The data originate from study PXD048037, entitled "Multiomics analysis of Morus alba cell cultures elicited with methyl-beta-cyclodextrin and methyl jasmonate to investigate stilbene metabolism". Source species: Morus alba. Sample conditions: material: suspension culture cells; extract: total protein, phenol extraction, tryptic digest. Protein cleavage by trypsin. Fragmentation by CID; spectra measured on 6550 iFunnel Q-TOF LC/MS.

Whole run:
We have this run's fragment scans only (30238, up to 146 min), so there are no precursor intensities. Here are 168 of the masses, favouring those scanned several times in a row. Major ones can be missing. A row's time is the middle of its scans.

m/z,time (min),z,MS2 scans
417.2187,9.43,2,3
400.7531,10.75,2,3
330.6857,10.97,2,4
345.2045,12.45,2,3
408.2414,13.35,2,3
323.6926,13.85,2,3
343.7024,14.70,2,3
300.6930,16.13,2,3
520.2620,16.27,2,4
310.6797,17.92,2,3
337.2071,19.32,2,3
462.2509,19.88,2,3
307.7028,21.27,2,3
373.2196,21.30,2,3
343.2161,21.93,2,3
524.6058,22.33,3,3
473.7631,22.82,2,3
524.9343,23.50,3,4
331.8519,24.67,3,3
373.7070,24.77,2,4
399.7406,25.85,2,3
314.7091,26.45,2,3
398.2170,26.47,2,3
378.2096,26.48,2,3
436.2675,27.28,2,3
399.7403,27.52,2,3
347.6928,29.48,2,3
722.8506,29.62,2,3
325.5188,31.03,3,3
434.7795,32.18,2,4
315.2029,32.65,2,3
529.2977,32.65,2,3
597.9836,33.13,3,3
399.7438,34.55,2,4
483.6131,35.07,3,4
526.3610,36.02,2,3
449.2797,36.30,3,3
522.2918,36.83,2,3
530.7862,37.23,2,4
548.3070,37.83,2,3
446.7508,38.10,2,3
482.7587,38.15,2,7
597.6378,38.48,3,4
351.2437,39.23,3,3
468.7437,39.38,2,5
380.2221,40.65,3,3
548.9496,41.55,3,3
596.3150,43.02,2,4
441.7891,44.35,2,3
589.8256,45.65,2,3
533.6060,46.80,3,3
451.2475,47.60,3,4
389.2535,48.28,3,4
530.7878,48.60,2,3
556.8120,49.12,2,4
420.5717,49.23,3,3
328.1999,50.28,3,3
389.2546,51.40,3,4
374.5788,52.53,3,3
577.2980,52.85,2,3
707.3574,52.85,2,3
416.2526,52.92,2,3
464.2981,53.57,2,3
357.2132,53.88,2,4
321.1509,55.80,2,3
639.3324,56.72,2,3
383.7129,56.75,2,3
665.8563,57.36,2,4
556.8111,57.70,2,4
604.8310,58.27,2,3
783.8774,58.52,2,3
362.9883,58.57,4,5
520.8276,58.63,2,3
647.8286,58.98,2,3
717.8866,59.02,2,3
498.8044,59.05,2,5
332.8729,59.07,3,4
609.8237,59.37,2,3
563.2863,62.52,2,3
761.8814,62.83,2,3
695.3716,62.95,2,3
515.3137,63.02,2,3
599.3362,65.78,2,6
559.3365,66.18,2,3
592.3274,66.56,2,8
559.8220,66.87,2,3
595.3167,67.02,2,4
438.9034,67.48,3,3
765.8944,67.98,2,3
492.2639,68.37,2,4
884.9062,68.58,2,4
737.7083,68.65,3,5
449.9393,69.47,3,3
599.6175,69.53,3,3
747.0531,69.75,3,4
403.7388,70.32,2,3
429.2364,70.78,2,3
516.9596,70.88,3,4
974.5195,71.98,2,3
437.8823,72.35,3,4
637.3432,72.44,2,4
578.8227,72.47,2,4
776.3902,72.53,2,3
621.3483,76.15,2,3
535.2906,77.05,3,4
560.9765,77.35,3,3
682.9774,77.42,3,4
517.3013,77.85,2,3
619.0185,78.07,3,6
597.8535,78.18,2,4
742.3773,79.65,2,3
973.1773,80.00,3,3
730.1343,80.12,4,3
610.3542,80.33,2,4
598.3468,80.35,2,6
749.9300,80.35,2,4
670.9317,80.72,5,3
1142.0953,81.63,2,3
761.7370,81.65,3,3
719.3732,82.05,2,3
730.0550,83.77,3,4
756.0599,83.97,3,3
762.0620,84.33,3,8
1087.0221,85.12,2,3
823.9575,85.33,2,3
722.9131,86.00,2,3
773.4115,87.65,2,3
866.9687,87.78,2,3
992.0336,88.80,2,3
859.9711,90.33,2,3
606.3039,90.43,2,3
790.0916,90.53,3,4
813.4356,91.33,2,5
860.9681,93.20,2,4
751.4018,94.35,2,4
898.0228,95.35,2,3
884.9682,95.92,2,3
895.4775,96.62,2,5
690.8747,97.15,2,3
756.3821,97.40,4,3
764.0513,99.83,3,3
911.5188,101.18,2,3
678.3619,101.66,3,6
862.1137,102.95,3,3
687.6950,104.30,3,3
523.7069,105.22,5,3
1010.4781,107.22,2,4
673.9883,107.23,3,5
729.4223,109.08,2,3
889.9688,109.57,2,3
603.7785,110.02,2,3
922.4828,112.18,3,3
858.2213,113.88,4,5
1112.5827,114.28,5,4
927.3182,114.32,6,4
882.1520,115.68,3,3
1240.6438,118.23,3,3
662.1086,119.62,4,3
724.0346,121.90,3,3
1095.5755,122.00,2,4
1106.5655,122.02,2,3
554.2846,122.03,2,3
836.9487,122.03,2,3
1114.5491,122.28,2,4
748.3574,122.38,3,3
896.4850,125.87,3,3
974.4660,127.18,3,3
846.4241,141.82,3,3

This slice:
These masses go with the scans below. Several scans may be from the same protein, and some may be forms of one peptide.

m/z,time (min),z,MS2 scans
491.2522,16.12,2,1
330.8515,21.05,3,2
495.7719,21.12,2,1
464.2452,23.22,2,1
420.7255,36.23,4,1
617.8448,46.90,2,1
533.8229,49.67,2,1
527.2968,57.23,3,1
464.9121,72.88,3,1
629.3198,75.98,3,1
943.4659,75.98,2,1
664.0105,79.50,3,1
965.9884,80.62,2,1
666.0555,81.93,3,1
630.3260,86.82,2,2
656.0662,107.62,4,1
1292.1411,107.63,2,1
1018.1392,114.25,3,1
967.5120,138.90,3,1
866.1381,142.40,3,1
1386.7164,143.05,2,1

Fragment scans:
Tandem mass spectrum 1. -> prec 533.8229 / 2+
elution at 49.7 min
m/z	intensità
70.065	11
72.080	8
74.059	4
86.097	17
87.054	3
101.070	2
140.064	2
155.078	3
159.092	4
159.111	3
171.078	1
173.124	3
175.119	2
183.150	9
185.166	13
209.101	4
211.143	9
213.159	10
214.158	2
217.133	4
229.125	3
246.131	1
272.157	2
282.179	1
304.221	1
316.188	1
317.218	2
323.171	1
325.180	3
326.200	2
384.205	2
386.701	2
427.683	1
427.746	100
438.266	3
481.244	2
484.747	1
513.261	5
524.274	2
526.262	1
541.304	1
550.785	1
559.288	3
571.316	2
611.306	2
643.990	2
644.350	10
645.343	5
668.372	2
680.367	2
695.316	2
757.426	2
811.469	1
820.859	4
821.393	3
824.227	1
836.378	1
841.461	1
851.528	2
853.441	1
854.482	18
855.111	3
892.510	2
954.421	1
Explained peaks: immonium P at 70.07, immonium V at 72.08, immonium L/I at 86.10, immonium Q at 101.07, y1 at 175.12, int. PI-CO at 183.15, a2 at 185.17, int. PI at 211.14, b2 at 213.16, y7++ at 427.75, y5 at 644.35, int. PINLQN at 680.37, y6 at 757.43, y7 at 854.48, b8 at 892.51
Candidates, best first:
  LVPINLQNR	85%
Protein: glutathione transferase (L484_005714, W9QWL1, Morus notabilis)

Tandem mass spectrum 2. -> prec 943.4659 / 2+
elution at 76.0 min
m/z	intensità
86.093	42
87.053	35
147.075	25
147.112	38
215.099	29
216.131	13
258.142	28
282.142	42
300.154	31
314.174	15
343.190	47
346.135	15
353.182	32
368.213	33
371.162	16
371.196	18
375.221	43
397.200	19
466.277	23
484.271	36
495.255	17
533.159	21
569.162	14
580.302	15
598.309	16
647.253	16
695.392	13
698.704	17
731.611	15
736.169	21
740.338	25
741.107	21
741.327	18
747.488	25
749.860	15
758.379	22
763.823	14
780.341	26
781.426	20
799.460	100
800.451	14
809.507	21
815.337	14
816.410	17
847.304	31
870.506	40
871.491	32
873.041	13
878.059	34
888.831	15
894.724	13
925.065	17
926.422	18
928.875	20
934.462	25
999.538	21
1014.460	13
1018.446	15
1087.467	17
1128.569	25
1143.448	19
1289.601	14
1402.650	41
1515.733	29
Explained peaks: immonium L/I at 86.09, y1 at 147.11, b3-H2O at 282.14, b3 at 300.15, b4-H2O at 353.18, b4 at 371.20, y3 at 375.22, b5 at 484.27, b6-H2O at 580.30, b6 at 598.31, b7-H2O at 740.34, b7-NH3 at 741.33, y13-NH3++ at 749.86, y13++ at 758.38, y7 at 799.46, y8 at 870.51, prec-H2O++ at 934.46, y9 at 999.54, b10 at 1087.47, y10 at 1128.57, y12 at 1402.65, y13 at 1515.73
Candidates, best first:
  EGLALNC(+57.02)EEAPLDVDIK	99%
Protein: 11S seed storage protein (L484_010853, W9SME0, Morus notabilis)

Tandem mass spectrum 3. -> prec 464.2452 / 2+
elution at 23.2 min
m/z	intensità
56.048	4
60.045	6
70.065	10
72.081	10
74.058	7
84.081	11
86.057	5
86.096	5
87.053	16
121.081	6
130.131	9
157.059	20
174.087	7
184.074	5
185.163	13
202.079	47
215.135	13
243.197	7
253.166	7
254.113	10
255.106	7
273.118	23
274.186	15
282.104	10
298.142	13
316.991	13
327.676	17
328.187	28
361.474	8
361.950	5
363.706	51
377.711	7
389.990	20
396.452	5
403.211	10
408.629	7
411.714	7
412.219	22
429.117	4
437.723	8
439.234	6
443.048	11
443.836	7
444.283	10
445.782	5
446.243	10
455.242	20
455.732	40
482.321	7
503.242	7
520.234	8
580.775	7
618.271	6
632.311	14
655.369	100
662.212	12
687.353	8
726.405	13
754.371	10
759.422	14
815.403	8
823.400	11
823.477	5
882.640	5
Explained peaks: immonium S at 60.05, immonium P at 70.07, immonium V at 72.08, a2 at 174.09, b2-H2O at 184.07, b2 at 202.08, b3-H2O at 255.11, b3 at 273.12, y2 at 274.19, y5++ at 328.19, y6++ at 363.71, prec-H2O++ at 455.24, prec-NH3++ at 455.73, y5 at 655.37, y6 at 726.41
Candidates, best first:
  NSAPFHVR	75%
Protein: Ras GTPase-activating protein-binding protein 1 (L484_026432, W9QNW9, Morus notabilis), if the peptide is right

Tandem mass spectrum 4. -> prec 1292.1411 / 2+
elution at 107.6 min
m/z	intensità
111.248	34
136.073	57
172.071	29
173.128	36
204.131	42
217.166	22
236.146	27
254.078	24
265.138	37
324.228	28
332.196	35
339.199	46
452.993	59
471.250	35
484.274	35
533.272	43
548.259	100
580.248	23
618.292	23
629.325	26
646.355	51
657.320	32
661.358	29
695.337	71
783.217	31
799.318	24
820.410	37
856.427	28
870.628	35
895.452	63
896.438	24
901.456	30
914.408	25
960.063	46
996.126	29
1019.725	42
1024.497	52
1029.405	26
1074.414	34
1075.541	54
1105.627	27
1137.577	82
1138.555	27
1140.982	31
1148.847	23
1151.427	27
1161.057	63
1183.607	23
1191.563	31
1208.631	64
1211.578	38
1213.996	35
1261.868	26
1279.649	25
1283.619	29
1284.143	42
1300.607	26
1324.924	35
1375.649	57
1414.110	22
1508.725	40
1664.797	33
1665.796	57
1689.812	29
Explained peaks: immonium Y at 136.07, int. GN at 172.07, y2 at 204.13, y3 at 332.20, b5 at 533.27, y5 at 548.26, b6-NH3 at 629.33, b6 at 646.36, y6 at 695.34, y8 at 895.45, b8-H2O at 901.46, y9 at 1024.50, b10 at 1075.54, y10 at 1137.58, y22++ at 1161.06, y11 at 1208.63, y12 at 1279.65, prec-NH3++ at 1283.62, b13 at 1375.65, y14 at 1508.73, y16 at 1664.80, y16 iso1 at 1665.80
Candidates, best first:
  VYVGNLSWGVDNAALESLFSEQGK	99%
Protein: 29 kDa ribonucleoprotein B (L484_024380, W9S7Q1, Morus notabilis)

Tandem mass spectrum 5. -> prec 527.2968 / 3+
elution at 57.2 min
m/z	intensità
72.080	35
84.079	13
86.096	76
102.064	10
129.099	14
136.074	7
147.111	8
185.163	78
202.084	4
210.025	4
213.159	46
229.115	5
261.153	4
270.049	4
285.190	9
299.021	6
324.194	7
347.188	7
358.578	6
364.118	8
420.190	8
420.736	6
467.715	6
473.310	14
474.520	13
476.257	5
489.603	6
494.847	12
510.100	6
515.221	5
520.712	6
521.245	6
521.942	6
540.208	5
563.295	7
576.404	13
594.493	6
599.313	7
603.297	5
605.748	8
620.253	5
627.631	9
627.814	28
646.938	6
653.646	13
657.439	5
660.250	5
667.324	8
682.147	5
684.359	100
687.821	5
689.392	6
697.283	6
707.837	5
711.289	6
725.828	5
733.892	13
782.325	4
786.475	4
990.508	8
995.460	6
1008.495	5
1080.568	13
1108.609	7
Explained peaks: immonium V at 72.08, immonium L/I at 86.10, y1 at 147.11, a2 at 185.16, b2 at 213.16, y2 at 261.15, y4 at 473.31, y10++ at 563.30, y11++ at 627.81, y6 at 657.44, y12++ at 684.36, y13++ at 733.89, y7 at 786.48
Candidates, best first:
  LVIEDHSELAIVNK	99%
Protein: CBM20 domain-containing protein (L484_015581, W9S2V9, Morus notabilis)

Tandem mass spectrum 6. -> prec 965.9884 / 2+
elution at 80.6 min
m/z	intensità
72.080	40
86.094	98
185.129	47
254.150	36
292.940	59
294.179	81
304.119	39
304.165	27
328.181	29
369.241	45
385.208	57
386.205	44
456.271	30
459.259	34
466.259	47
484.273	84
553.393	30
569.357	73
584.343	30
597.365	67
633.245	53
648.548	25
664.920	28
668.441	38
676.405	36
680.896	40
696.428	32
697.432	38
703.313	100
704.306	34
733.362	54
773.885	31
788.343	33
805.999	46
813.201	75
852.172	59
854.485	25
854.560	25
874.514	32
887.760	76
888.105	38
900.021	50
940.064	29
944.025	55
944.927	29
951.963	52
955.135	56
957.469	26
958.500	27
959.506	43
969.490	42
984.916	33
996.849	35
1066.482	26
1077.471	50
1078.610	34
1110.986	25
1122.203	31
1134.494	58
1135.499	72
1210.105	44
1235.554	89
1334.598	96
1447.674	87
Explained peaks: immonium V at 72.08, immonium L/I at 86.09, b4 at 385.21, b5-H2O at 466.26, b5 at 484.27, b6 at 597.37, b7 at 696.43, y14++ at 773.89, b9 at 854.49, prec-NH3++ at 957.47, y9 at 1077.47, y10 at 1134.49, y10 iso1 at 1135.50, y11 at 1235.55, y12 at 1334.60, y13 at 1447.67
Candidates, best first:
  DGVIVLVTGC(+57.02)LT(+27.99)GNNNEK	30%
  DGVIVLVTGC(+57.02)LTGNNNEK(+27.99)	5%
The fragments leave the site open.
Protein: Ras GTPase-activating protein-binding protein 1 (L484_026432, W9QNW9, Morus notabilis), if the peptide is right

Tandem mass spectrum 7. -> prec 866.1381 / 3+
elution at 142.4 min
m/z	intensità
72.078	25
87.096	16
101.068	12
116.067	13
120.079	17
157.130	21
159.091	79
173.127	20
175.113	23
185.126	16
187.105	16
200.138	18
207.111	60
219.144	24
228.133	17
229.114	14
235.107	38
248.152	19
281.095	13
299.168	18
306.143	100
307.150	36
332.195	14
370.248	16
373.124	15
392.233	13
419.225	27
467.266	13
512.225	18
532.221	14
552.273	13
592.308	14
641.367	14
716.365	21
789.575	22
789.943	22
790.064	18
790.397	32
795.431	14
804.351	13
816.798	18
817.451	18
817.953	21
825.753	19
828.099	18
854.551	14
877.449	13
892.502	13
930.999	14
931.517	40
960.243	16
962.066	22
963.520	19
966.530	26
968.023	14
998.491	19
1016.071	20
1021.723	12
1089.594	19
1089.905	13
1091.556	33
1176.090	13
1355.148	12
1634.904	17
Explained peaks: immonium V at 72.08, immonium F at 120.08, a2 at 207.11, b2 at 235.11, int. ANL at 299.17, b3 at 306.14, int. AIF at 332.20, b4 at 419.23, y14++ at 817.45, y14++ iso1 at 817.95, y7 at 892.50, y16++ at 931.00, b9 at 963.52, y17++ at 966.53, y18++ at 1016.07, y19++ at 1089.59
Candidates, best first:
  AYAIFVANLPMIATVEELDKLFK	90%
Protein: Ras GTPase-activating protein-binding protein 1 (L484_026432, W9QNW9, Morus notabilis)

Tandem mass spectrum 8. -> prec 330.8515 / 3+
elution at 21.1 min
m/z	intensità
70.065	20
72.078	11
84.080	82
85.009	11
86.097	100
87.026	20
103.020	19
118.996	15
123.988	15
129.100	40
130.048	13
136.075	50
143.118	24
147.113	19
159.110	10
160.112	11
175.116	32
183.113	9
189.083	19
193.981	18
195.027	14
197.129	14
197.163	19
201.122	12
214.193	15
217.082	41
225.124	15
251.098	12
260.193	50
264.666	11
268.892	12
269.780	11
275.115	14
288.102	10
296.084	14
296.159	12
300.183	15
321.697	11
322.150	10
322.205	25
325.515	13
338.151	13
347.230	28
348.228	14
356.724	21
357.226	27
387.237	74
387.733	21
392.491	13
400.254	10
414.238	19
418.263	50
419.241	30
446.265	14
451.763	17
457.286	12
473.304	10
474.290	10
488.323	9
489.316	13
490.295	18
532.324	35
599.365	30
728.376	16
Explained peaks: immonium P at 70.07, immonium K-NH3 at 84.08, immonium L/I at 86.10, y1-H2O at 129.10, immonium Y at 136.08, y1 at 147.11, y5++ at 264.67, y6++ at 300.18, y7++ at 356.72, y8++ at 414.24, y4 at 457.29, y6 at 599.37
Candidates, best first:
  YDIAAGRPK	99%
Protein: glutathione transferase (L484_005714, W9QWL1, Morus notabilis)

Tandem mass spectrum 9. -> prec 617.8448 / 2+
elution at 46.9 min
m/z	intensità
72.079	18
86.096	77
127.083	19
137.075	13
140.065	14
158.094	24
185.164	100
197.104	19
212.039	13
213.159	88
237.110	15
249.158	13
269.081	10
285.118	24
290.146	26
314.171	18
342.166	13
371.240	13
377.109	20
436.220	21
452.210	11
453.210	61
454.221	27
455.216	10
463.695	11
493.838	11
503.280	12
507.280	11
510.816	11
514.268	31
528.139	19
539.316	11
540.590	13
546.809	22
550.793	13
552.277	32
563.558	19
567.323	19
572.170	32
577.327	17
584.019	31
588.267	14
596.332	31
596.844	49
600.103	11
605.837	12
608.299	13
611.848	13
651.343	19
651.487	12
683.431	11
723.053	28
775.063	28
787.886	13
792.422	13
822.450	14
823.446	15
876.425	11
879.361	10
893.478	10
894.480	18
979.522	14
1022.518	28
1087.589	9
Explained peaks: immonium V at 72.08, immonium L/I at 86.10, y1-NH3 at 158.09, a2 at 185.16, b2 at 213.16, y2 at 290.15, int. LEA at 314.17, y3 at 453.21, y4 at 552.28, b5-NH3 at 567.32, y5 at 651.34, y6 at 822.45, y6 iso1 at 823.45, y7 at 893.48, y8 at 1022.52
Candidates, best first:
  VLEAK(+43.01)VVYDR	90%
Protein: 29 kDa ribonucleoprotein B (L484_024380, W9S7Q1, Morus notabilis)

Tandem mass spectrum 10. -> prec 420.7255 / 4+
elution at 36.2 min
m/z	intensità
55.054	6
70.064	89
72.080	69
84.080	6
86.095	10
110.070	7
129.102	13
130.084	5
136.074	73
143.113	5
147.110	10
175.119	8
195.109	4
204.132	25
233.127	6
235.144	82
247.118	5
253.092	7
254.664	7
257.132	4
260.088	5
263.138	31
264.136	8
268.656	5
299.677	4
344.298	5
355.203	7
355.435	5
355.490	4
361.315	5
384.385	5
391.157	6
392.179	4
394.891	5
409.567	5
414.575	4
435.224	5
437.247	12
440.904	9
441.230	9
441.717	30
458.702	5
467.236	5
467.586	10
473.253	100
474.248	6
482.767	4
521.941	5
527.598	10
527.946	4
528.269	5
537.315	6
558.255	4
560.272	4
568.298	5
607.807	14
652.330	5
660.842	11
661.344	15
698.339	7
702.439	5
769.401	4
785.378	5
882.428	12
Explained peaks: immonium P at 70.06, immonium V at 72.08, immonium K-NH3 at 84.08, immonium L/I at 86.10, immonium H at 110.07, y1-H2O at 129.10, y1-NH3 at 130.08, immonium Y at 136.07, y1 at 147.11, y2 at 204.13, a2 at 235.14, int. HD at 253.09, b2 at 263.14, int. PPNK at 437.25, y12+++ at 440.90, y8++ at 441.72, y13+++ at 473.25, b9-H2O++ at 482.77, y14+++ at 527.60, y12-NH3++ at 652.33, y12++ at 660.84, y12++ iso1 at 661.34, y6 at 698.34, y7 at 785.38, y8 at 882.43
Candidates, best first:
  VYPPNKVPSLEHDGK	99%
Protein: glutathione transferase (L484_005714, W9QWL1, Morus notabilis)

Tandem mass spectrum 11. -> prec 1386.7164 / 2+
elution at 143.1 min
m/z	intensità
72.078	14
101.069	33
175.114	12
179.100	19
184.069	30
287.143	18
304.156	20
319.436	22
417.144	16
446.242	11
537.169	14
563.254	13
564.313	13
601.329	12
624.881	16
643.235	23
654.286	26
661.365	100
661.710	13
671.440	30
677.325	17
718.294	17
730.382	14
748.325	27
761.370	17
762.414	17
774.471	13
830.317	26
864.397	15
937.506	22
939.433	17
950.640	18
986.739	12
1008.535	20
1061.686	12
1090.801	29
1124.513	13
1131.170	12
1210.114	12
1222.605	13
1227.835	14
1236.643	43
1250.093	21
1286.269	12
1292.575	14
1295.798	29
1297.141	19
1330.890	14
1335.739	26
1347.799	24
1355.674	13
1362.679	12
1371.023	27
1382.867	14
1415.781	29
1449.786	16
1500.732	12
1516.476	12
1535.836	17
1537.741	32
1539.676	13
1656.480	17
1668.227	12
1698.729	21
Explained peaks: immonium V at 72.08, immonium Q at 101.07, y2 at 304.16, b4-H2O at 417.14, y4 at 564.31, y5 at 661.37, y7 at 937.51, b8 at 939.43, y8 at 1008.54, b10 at 1124.51, y10 at 1236.64, y11 at 1335.74, y13 at 1535.84
Candidates, best first:
  FDDGPFFLGQLSLVDIAYIPFIER	90%
Protein: glutathione transferase (L484_005714, W9QWL1, Morus notabilis)

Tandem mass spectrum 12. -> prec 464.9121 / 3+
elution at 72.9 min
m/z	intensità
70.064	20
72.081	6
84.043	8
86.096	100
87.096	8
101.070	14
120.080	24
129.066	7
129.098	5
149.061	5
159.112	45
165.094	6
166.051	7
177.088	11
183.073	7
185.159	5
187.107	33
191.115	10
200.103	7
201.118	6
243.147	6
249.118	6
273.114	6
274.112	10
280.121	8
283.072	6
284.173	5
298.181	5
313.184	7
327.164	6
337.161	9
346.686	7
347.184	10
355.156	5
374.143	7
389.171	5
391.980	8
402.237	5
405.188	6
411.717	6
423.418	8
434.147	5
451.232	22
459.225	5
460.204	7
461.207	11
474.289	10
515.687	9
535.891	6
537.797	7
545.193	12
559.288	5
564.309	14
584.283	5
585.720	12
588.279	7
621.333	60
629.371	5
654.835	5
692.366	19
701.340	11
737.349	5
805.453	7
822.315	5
Explained peaks: immonium V at 72.08, immonium E-H2O at 84.04, immonium L/I at 86.10, immonium Q at 101.07, immonium F at 120.08, int. AG at 129.07, a2 at 159.11, b2 at 187.11, int. AQ at 200.10, int. AQL at 313.18, y6++ at 346.69, b4 at 389.17, y3 at 451.23, prec-NH3+++ at 459.23, b5 at 460.20, y4 at 564.31, y5 at 621.33, y6 at 692.37, b7 at 701.34, y7 at 805.45
Candidates, best first:
  SVDSAQLAGLFER	99%
Protein: 29 kDa ribonucleoprotein B (L484_024380, W9S7Q1, Morus notabilis)

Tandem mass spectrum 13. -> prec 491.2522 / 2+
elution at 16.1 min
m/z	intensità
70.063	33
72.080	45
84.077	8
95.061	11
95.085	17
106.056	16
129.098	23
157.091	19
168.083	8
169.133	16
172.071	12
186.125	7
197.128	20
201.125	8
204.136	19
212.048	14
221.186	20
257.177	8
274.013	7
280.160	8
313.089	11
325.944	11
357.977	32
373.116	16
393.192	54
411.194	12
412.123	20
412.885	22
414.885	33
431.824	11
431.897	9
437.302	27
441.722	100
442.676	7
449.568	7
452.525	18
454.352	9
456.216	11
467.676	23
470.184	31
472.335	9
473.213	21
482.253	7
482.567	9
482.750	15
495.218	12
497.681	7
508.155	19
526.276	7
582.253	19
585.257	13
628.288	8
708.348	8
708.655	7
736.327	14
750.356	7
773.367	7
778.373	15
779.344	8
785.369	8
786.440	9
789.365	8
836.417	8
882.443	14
Compared with scan 10, the neutral mass is about 698.38 Da lighter. Recurring here: that scan's y2, y7, y8 and y8++.
Explained peaks: immonium P at 70.06, immonium V at 72.08, a2 at 169.13, y2-H2O at 186.13, b2 at 197.13, y2 at 204.14, y7++ at 393.19, y8++ at 441.72, y4 at 456.22, prec-H2O++ at 482.25, int. LEHD at 495.22, y5 at 585.26, b7 at 778.37, y7 at 785.37, y8 at 882.44
Candidates, best first:
  VPSLEHDGK	95%
Protein: glutathione transferase (L484_005714, W9QWL1, Morus notabilis)

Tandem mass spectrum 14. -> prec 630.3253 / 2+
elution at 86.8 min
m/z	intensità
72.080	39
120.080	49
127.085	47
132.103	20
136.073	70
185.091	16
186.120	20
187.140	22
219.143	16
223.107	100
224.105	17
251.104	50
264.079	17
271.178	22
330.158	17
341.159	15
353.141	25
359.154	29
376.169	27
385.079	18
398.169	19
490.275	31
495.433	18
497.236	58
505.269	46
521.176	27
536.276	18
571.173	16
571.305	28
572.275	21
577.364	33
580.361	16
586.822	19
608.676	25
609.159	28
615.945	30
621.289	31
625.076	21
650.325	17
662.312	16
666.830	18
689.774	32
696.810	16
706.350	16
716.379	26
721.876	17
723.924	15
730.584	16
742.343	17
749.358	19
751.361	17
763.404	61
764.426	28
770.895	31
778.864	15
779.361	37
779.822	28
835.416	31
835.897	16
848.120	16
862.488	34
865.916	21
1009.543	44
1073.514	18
Explained peaks: immonium V at 72.08, immonium F at 120.08, immonium Y at 136.07, a2 at 223.11, b2 at 251.10, b3 at 398.17, b4 at 497.24, y8++ at 505.27, y4 at 536.28, y5 at 650.33, b6-H2O at 706.35, y6 at 763.40, y7 at 862.49, y8 at 1009.54
Candidates, best first:
  SYFVLNDVFR	99%
Protein: Ras GTPase-activating protein-binding protein 1 (L484_026432, W9QNW9, Morus notabilis)

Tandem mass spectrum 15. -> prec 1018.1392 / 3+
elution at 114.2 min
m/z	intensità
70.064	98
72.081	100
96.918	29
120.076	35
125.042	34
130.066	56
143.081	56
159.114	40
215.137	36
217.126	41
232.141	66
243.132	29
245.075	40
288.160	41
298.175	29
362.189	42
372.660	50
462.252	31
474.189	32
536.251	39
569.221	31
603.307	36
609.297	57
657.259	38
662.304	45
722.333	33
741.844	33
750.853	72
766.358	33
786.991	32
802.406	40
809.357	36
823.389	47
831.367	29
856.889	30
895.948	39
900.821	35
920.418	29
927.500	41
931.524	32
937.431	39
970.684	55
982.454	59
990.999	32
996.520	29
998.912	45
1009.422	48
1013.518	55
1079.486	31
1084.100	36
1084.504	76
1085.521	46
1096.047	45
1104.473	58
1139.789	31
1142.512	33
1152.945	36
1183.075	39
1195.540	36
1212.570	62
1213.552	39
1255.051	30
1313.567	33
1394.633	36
Explained peaks: immonium V at 72.08, y2 at 232.14, y5 at 603.31, b6 at 609.30, y11-NH3++ at 662.30, b7-H2O at 722.33, y13++ at 741.84, y6 at 766.36, b8-H2O at 809.36, y7 at 823.39, y8-NH3 at 920.42, y8 at 937.43, y9 at 1084.50, b11 at 1142.51, y10-NH3 at 1195.54, y10 at 1212.57, y22-H2O++ at 1213.55, y12-NH3 at 1394.63
Candidates, best first:
  GFGFVTMSSIDEVEAAAQQFNGYELEGR	90%
Protein: 29 kDa ribonucleoprotein B (L484_024380, W9S7Q1, Morus notabilis)

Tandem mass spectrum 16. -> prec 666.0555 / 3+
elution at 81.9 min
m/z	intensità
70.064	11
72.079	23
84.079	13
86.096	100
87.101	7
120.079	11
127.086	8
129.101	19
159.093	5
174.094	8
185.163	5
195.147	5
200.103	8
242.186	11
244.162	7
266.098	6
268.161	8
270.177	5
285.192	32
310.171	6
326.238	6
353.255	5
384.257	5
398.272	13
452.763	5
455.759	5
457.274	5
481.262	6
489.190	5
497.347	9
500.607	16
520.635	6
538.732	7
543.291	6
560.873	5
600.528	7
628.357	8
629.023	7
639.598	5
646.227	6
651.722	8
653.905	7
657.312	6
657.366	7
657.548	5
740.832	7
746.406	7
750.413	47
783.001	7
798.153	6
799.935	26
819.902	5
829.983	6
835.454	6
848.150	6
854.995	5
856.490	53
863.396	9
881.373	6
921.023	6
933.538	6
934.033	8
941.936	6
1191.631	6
Explained peaks: immonium P at 70.06, immonium V at 72.08, immonium L/I at 86.10, immonium L/I iso1 at 87.10, y1-H2O at 129.10, immonium W at 159.09, b2-NH3 at 268.16, b2 at 285.19, y2 at 310.17, b3 at 398.27, b4 at 497.35, y15+++ at 628.36, y12++ at 750.41, y13++ at 799.94, y14++ at 856.49, y15-NH3++ at 933.54, y15-NH3++ iso1 at 934.03
Candidates, best first:
  IK(+43.01)LVPINLQNRPAWYK	35%
Protein: glutathione transferase (L484_005714, W9QWL1, Morus notabilis), if the peptide is right

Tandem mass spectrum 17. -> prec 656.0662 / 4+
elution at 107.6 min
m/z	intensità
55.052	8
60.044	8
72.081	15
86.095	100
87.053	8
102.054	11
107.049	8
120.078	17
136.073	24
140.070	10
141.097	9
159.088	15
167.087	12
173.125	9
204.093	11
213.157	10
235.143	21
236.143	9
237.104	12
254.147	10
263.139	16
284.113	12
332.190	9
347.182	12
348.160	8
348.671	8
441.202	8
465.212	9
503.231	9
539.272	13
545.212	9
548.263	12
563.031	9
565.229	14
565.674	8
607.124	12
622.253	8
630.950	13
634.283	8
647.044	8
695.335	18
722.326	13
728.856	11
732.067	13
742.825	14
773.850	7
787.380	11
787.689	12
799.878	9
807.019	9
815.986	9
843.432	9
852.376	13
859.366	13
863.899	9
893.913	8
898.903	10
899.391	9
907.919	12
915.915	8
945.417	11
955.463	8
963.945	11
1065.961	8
Explained peaks: immonium S at 60.04, immonium V at 72.08, immonium L/I at 86.10, immonium E at 102.05, immonium F at 120.08, immonium Y at 136.07, a2 at 235.14, b2 at 263.14, y3 at 332.19, y5 at 548.26, y6 at 695.34, y14++ at 773.85
Candidates, best first:
  VYVGNLSWGVDNAALESLFSEQGK and a potassium ion in place of a proton (+37.956 Da), position not fixed by the fragments	40%
Protein: 29 kDa ribonucleoprotein B (L484_024380, W9S7Q1, Morus notabilis), if the peptide is right

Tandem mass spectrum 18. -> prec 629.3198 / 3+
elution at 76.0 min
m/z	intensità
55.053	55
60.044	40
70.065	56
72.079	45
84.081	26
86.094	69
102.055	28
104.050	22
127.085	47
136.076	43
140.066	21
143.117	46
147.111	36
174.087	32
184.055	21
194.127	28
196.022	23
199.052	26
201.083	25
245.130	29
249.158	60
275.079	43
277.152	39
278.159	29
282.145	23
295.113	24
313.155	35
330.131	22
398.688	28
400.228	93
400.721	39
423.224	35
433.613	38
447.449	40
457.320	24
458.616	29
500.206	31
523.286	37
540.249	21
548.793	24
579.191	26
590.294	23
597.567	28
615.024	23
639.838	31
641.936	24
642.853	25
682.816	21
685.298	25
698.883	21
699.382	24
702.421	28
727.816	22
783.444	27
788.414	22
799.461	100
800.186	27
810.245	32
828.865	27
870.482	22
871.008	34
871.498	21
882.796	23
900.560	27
Explained peaks: immonium P at 70.07, immonium V at 72.08, immonium K-NH3 at 84.08, immonium L/I at 86.09, a1 at 102.06, y1 at 147.11, b3-H2O at 282.15, int. EEA at 330.13, y7++ at 400.23, y7 at 799.46, y8 at 870.48
Candidates, best first:
  EGLALNC(+57.02)EEAPLDVDIK	60%
Protein: 11S seed storage protein (L484_010853, W9SME0, Morus notabilis), if the peptide is right

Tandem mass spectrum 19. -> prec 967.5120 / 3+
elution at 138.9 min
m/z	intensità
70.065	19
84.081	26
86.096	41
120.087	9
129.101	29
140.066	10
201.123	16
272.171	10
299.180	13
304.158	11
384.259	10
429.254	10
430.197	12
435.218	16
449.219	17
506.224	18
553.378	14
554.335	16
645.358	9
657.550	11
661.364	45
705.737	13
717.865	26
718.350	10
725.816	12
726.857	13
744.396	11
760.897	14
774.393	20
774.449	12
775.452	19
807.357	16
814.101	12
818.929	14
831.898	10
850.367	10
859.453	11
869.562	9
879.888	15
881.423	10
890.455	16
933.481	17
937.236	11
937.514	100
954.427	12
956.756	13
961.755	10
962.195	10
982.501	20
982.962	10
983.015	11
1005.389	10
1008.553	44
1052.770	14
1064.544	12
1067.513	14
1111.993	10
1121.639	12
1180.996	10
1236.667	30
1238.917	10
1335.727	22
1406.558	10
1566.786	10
Compared with scan 11, the neutral mass is about 128.10 Da heavier. Recurring here: that scan's y2, y5, y7, y8, y10 and y11. Moved by the same mass: that scan's b8 to 1067.51 (b9 here).
Explained peaks: immonium P at 70.07, immonium K-NH3 at 84.08, immonium L/I at 86.10, int. LS at 201.12, y2 at 304.16, int. GPFF at 449.22, b4 at 506.22, y5 at 661.36, b13-H2O++ at 717.87, b13-NH3++ at 718.35, b13++ at 726.86, b14-H2O++ at 774.39, y6 at 774.45, b7 at 807.36, b16++ at 890.46, y7 at 937.51, b8 at 954.43, b18++ at 982.50, y8 at 1008.55, b9 at 1067.51, y9 at 1121.64, y10 at 1236.67, y11 at 1335.73
Candidates, best first:
  KFDDGPFFLGQLSLVDIAYIPFIER	99%
Protein: glutathione transferase (L484_005714, W9QWL1, Morus notabilis)

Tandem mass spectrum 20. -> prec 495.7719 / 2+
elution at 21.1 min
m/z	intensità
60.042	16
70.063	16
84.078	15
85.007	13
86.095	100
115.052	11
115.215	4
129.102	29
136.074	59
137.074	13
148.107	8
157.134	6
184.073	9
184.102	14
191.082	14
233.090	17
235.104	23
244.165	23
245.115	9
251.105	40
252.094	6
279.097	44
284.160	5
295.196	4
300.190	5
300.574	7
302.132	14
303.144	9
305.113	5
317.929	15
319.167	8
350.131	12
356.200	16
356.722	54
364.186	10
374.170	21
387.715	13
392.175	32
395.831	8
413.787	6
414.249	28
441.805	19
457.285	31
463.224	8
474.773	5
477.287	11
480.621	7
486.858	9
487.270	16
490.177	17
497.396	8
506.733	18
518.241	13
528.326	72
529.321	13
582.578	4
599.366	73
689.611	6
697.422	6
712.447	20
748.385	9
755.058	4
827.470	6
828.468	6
The same neutral mass as scan 8, in a different charge state and at about the same time. Recurring here: scan 8's y4, y6, y6++ and y7++.
Explained peaks: immonium P at 70.06, immonium L/I at 86.10, y1-H2O at 129.10, immonium Y at 136.07, y2 at 244.17, a2 at 251.11, b2 at 279.10, y6++ at 300.19, y7++ at 356.72, a3 at 364.19, b3-H2O at 374.17, b3 at 392.18, y4 at 457.29, b4 at 463.22, y5 at 528.33, y6 at 599.37, y7 at 712.45, y8 at 827.47, y8 iso1 at 828.47
Candidates, best first:
  YDIAAGRPK	99%
Protein: glutathione transferase (L484_005714, W9QWL1, Morus notabilis)

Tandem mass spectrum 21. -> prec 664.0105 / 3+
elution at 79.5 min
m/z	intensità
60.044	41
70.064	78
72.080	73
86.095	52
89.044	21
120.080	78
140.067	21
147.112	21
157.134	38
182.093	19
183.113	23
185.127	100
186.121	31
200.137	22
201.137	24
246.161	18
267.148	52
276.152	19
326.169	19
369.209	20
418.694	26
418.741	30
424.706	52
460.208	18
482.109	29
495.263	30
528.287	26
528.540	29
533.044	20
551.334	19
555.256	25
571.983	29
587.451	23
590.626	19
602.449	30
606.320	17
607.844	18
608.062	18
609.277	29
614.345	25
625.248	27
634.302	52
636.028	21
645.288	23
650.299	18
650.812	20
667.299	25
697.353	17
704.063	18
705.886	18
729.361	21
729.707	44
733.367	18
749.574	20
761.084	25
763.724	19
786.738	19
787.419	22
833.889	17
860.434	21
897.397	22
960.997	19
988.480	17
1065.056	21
Explained peaks: immonium S at 60.04, immonium P at 70.06, immonium V at 72.08, immonium L/I at 86.10, immonium F at 120.08, y1 at 147.11, a2 at 157.13, b2 at 185.13, y2 at 276.15, int. PEV at 326.17, b4 at 369.21, y6 at 634.30, y13++ at 697.35, y7 at 733.37
Candidates, best first:
  ALSPEVLQASFNVGSDVEK	90%
Protein: 11S seed storage protein (L484_010853, W9SME0, Morus notabilis)

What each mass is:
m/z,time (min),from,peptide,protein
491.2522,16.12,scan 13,VPSLEHDGK,glutathione transferase (W9QWL1)
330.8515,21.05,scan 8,YDIAAGRPK,glutathione transferase (W9QWL1)
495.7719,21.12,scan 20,YDIAAGRPK,glutathione transferase (W9QWL1)
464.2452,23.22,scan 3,NSAPFHVR (uncertain),"Ras GTPase-activating protein-binding protein 1 (W9QNW9), if the peptide is right"
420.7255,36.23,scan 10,VYPPNKVPSLEHDGK,glutathione transferase (W9QWL1)
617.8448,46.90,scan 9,VLEAK(+43.01)VVYDR,29 kDa ribonucleoprotein B (W9S7Q1)
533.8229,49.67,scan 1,LVPINLQNR,glutathione transferase (W9QWL1)
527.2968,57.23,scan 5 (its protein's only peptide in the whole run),LVIEDHSELAIVNK,CBM20 domain-containing protein (W9S2V9) (rests on one peptide)
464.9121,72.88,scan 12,SVDSAQLAGLFER,29 kDa ribonucleoprotein B (W9S7Q1)
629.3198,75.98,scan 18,EGLALNC(+57.02)EEAPLDVDIK (uncertain),"11S seed storage protein (W9SME0), if the peptide is right"
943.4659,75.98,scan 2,EGLALNC(+57.02)EEAPLDVDIK,11S seed storage protein (W9SME0)
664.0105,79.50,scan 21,ALSPEVLQASFNVGSDVEK,11S seed storage protein (W9SME0)
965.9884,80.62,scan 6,DGVIVLVTGC(+57.02)LT(+27.99)GNNNEK (only a guess),"Ras GTPase-activating protein-binding protein 1 (W9QNW9), if the peptide is right"
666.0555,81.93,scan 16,IK(+43.01)LVPINLQNRPAWYK (only a guess),"glutathione transferase (W9QWL1), if the peptide is right"
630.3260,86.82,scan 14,SYFVLNDVFR,Ras GTPase-activating protein-binding protein 1 (W9QNW9)
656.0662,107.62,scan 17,VYVGNLSWGVDNAALESLFSEQGK with a potassium ion in place of a proton (+37.956 Da); the site is not settled (only a guess),"29 kDa ribonucleoprotein B (W9S7Q1), if the peptide is right"
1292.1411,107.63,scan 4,VYVGNLSWGVDNAALESLFSEQGK,29 kDa ribonucleoprotein B (W9S7Q1)
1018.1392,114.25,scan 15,GFGFVTMSSIDEVEAAAQQFNGYELEGR,29 kDa ribonucleoprotein B (W9S7Q1)
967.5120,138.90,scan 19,KFDDGPFFLGQLSLVDIAYIPFIER,glutathione transferase (W9QWL1)
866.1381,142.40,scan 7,AYAIFVANLPMIATVEELDKLFK,Ras GTPase-activating protein-binding protein 1 (W9QNW9)
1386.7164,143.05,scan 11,FDDGPFFLGQLSLVDIAYIPFIER,glutathione transferase (W9QWL1)

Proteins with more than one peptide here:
- Scans 1, 8, 10, 11, 13, 19 and 20: 6 peptides of glutathione transferase (L484_005714, W9QWL1, Morus notabilis). These scans cover residues 58-66, 74-88, 170-194 and 205-213 of its 418 residues. Scan 16 may belong here too.
- Scans 2 and 21: 2 peptides of 11S seed storage protein (L484_010853, W9SME0, Morus notabilis). These scans cover residues 186-202 and 321-339 of its 356 residues. Scan 18 may belong here too.
- Scans 4, 9, 12 and 15: 4 peptides of 29 kDa ribonucleoprotein B (L484_024380, W9S7Q1, Morus notabilis). These scans cover residues 112-124, 144-171 and 214-247 of its 296 residues. Scan 17 may belong here too.
- Scans 7 and 14: 2 peptides of Ras GTPase-activating protein-binding protein 1 (L484_026432, W9QNW9, Morus notabilis). These scans cover residues 125-134 and 305-327 of its 490 residues. Scans 3 and 6 may belong here too.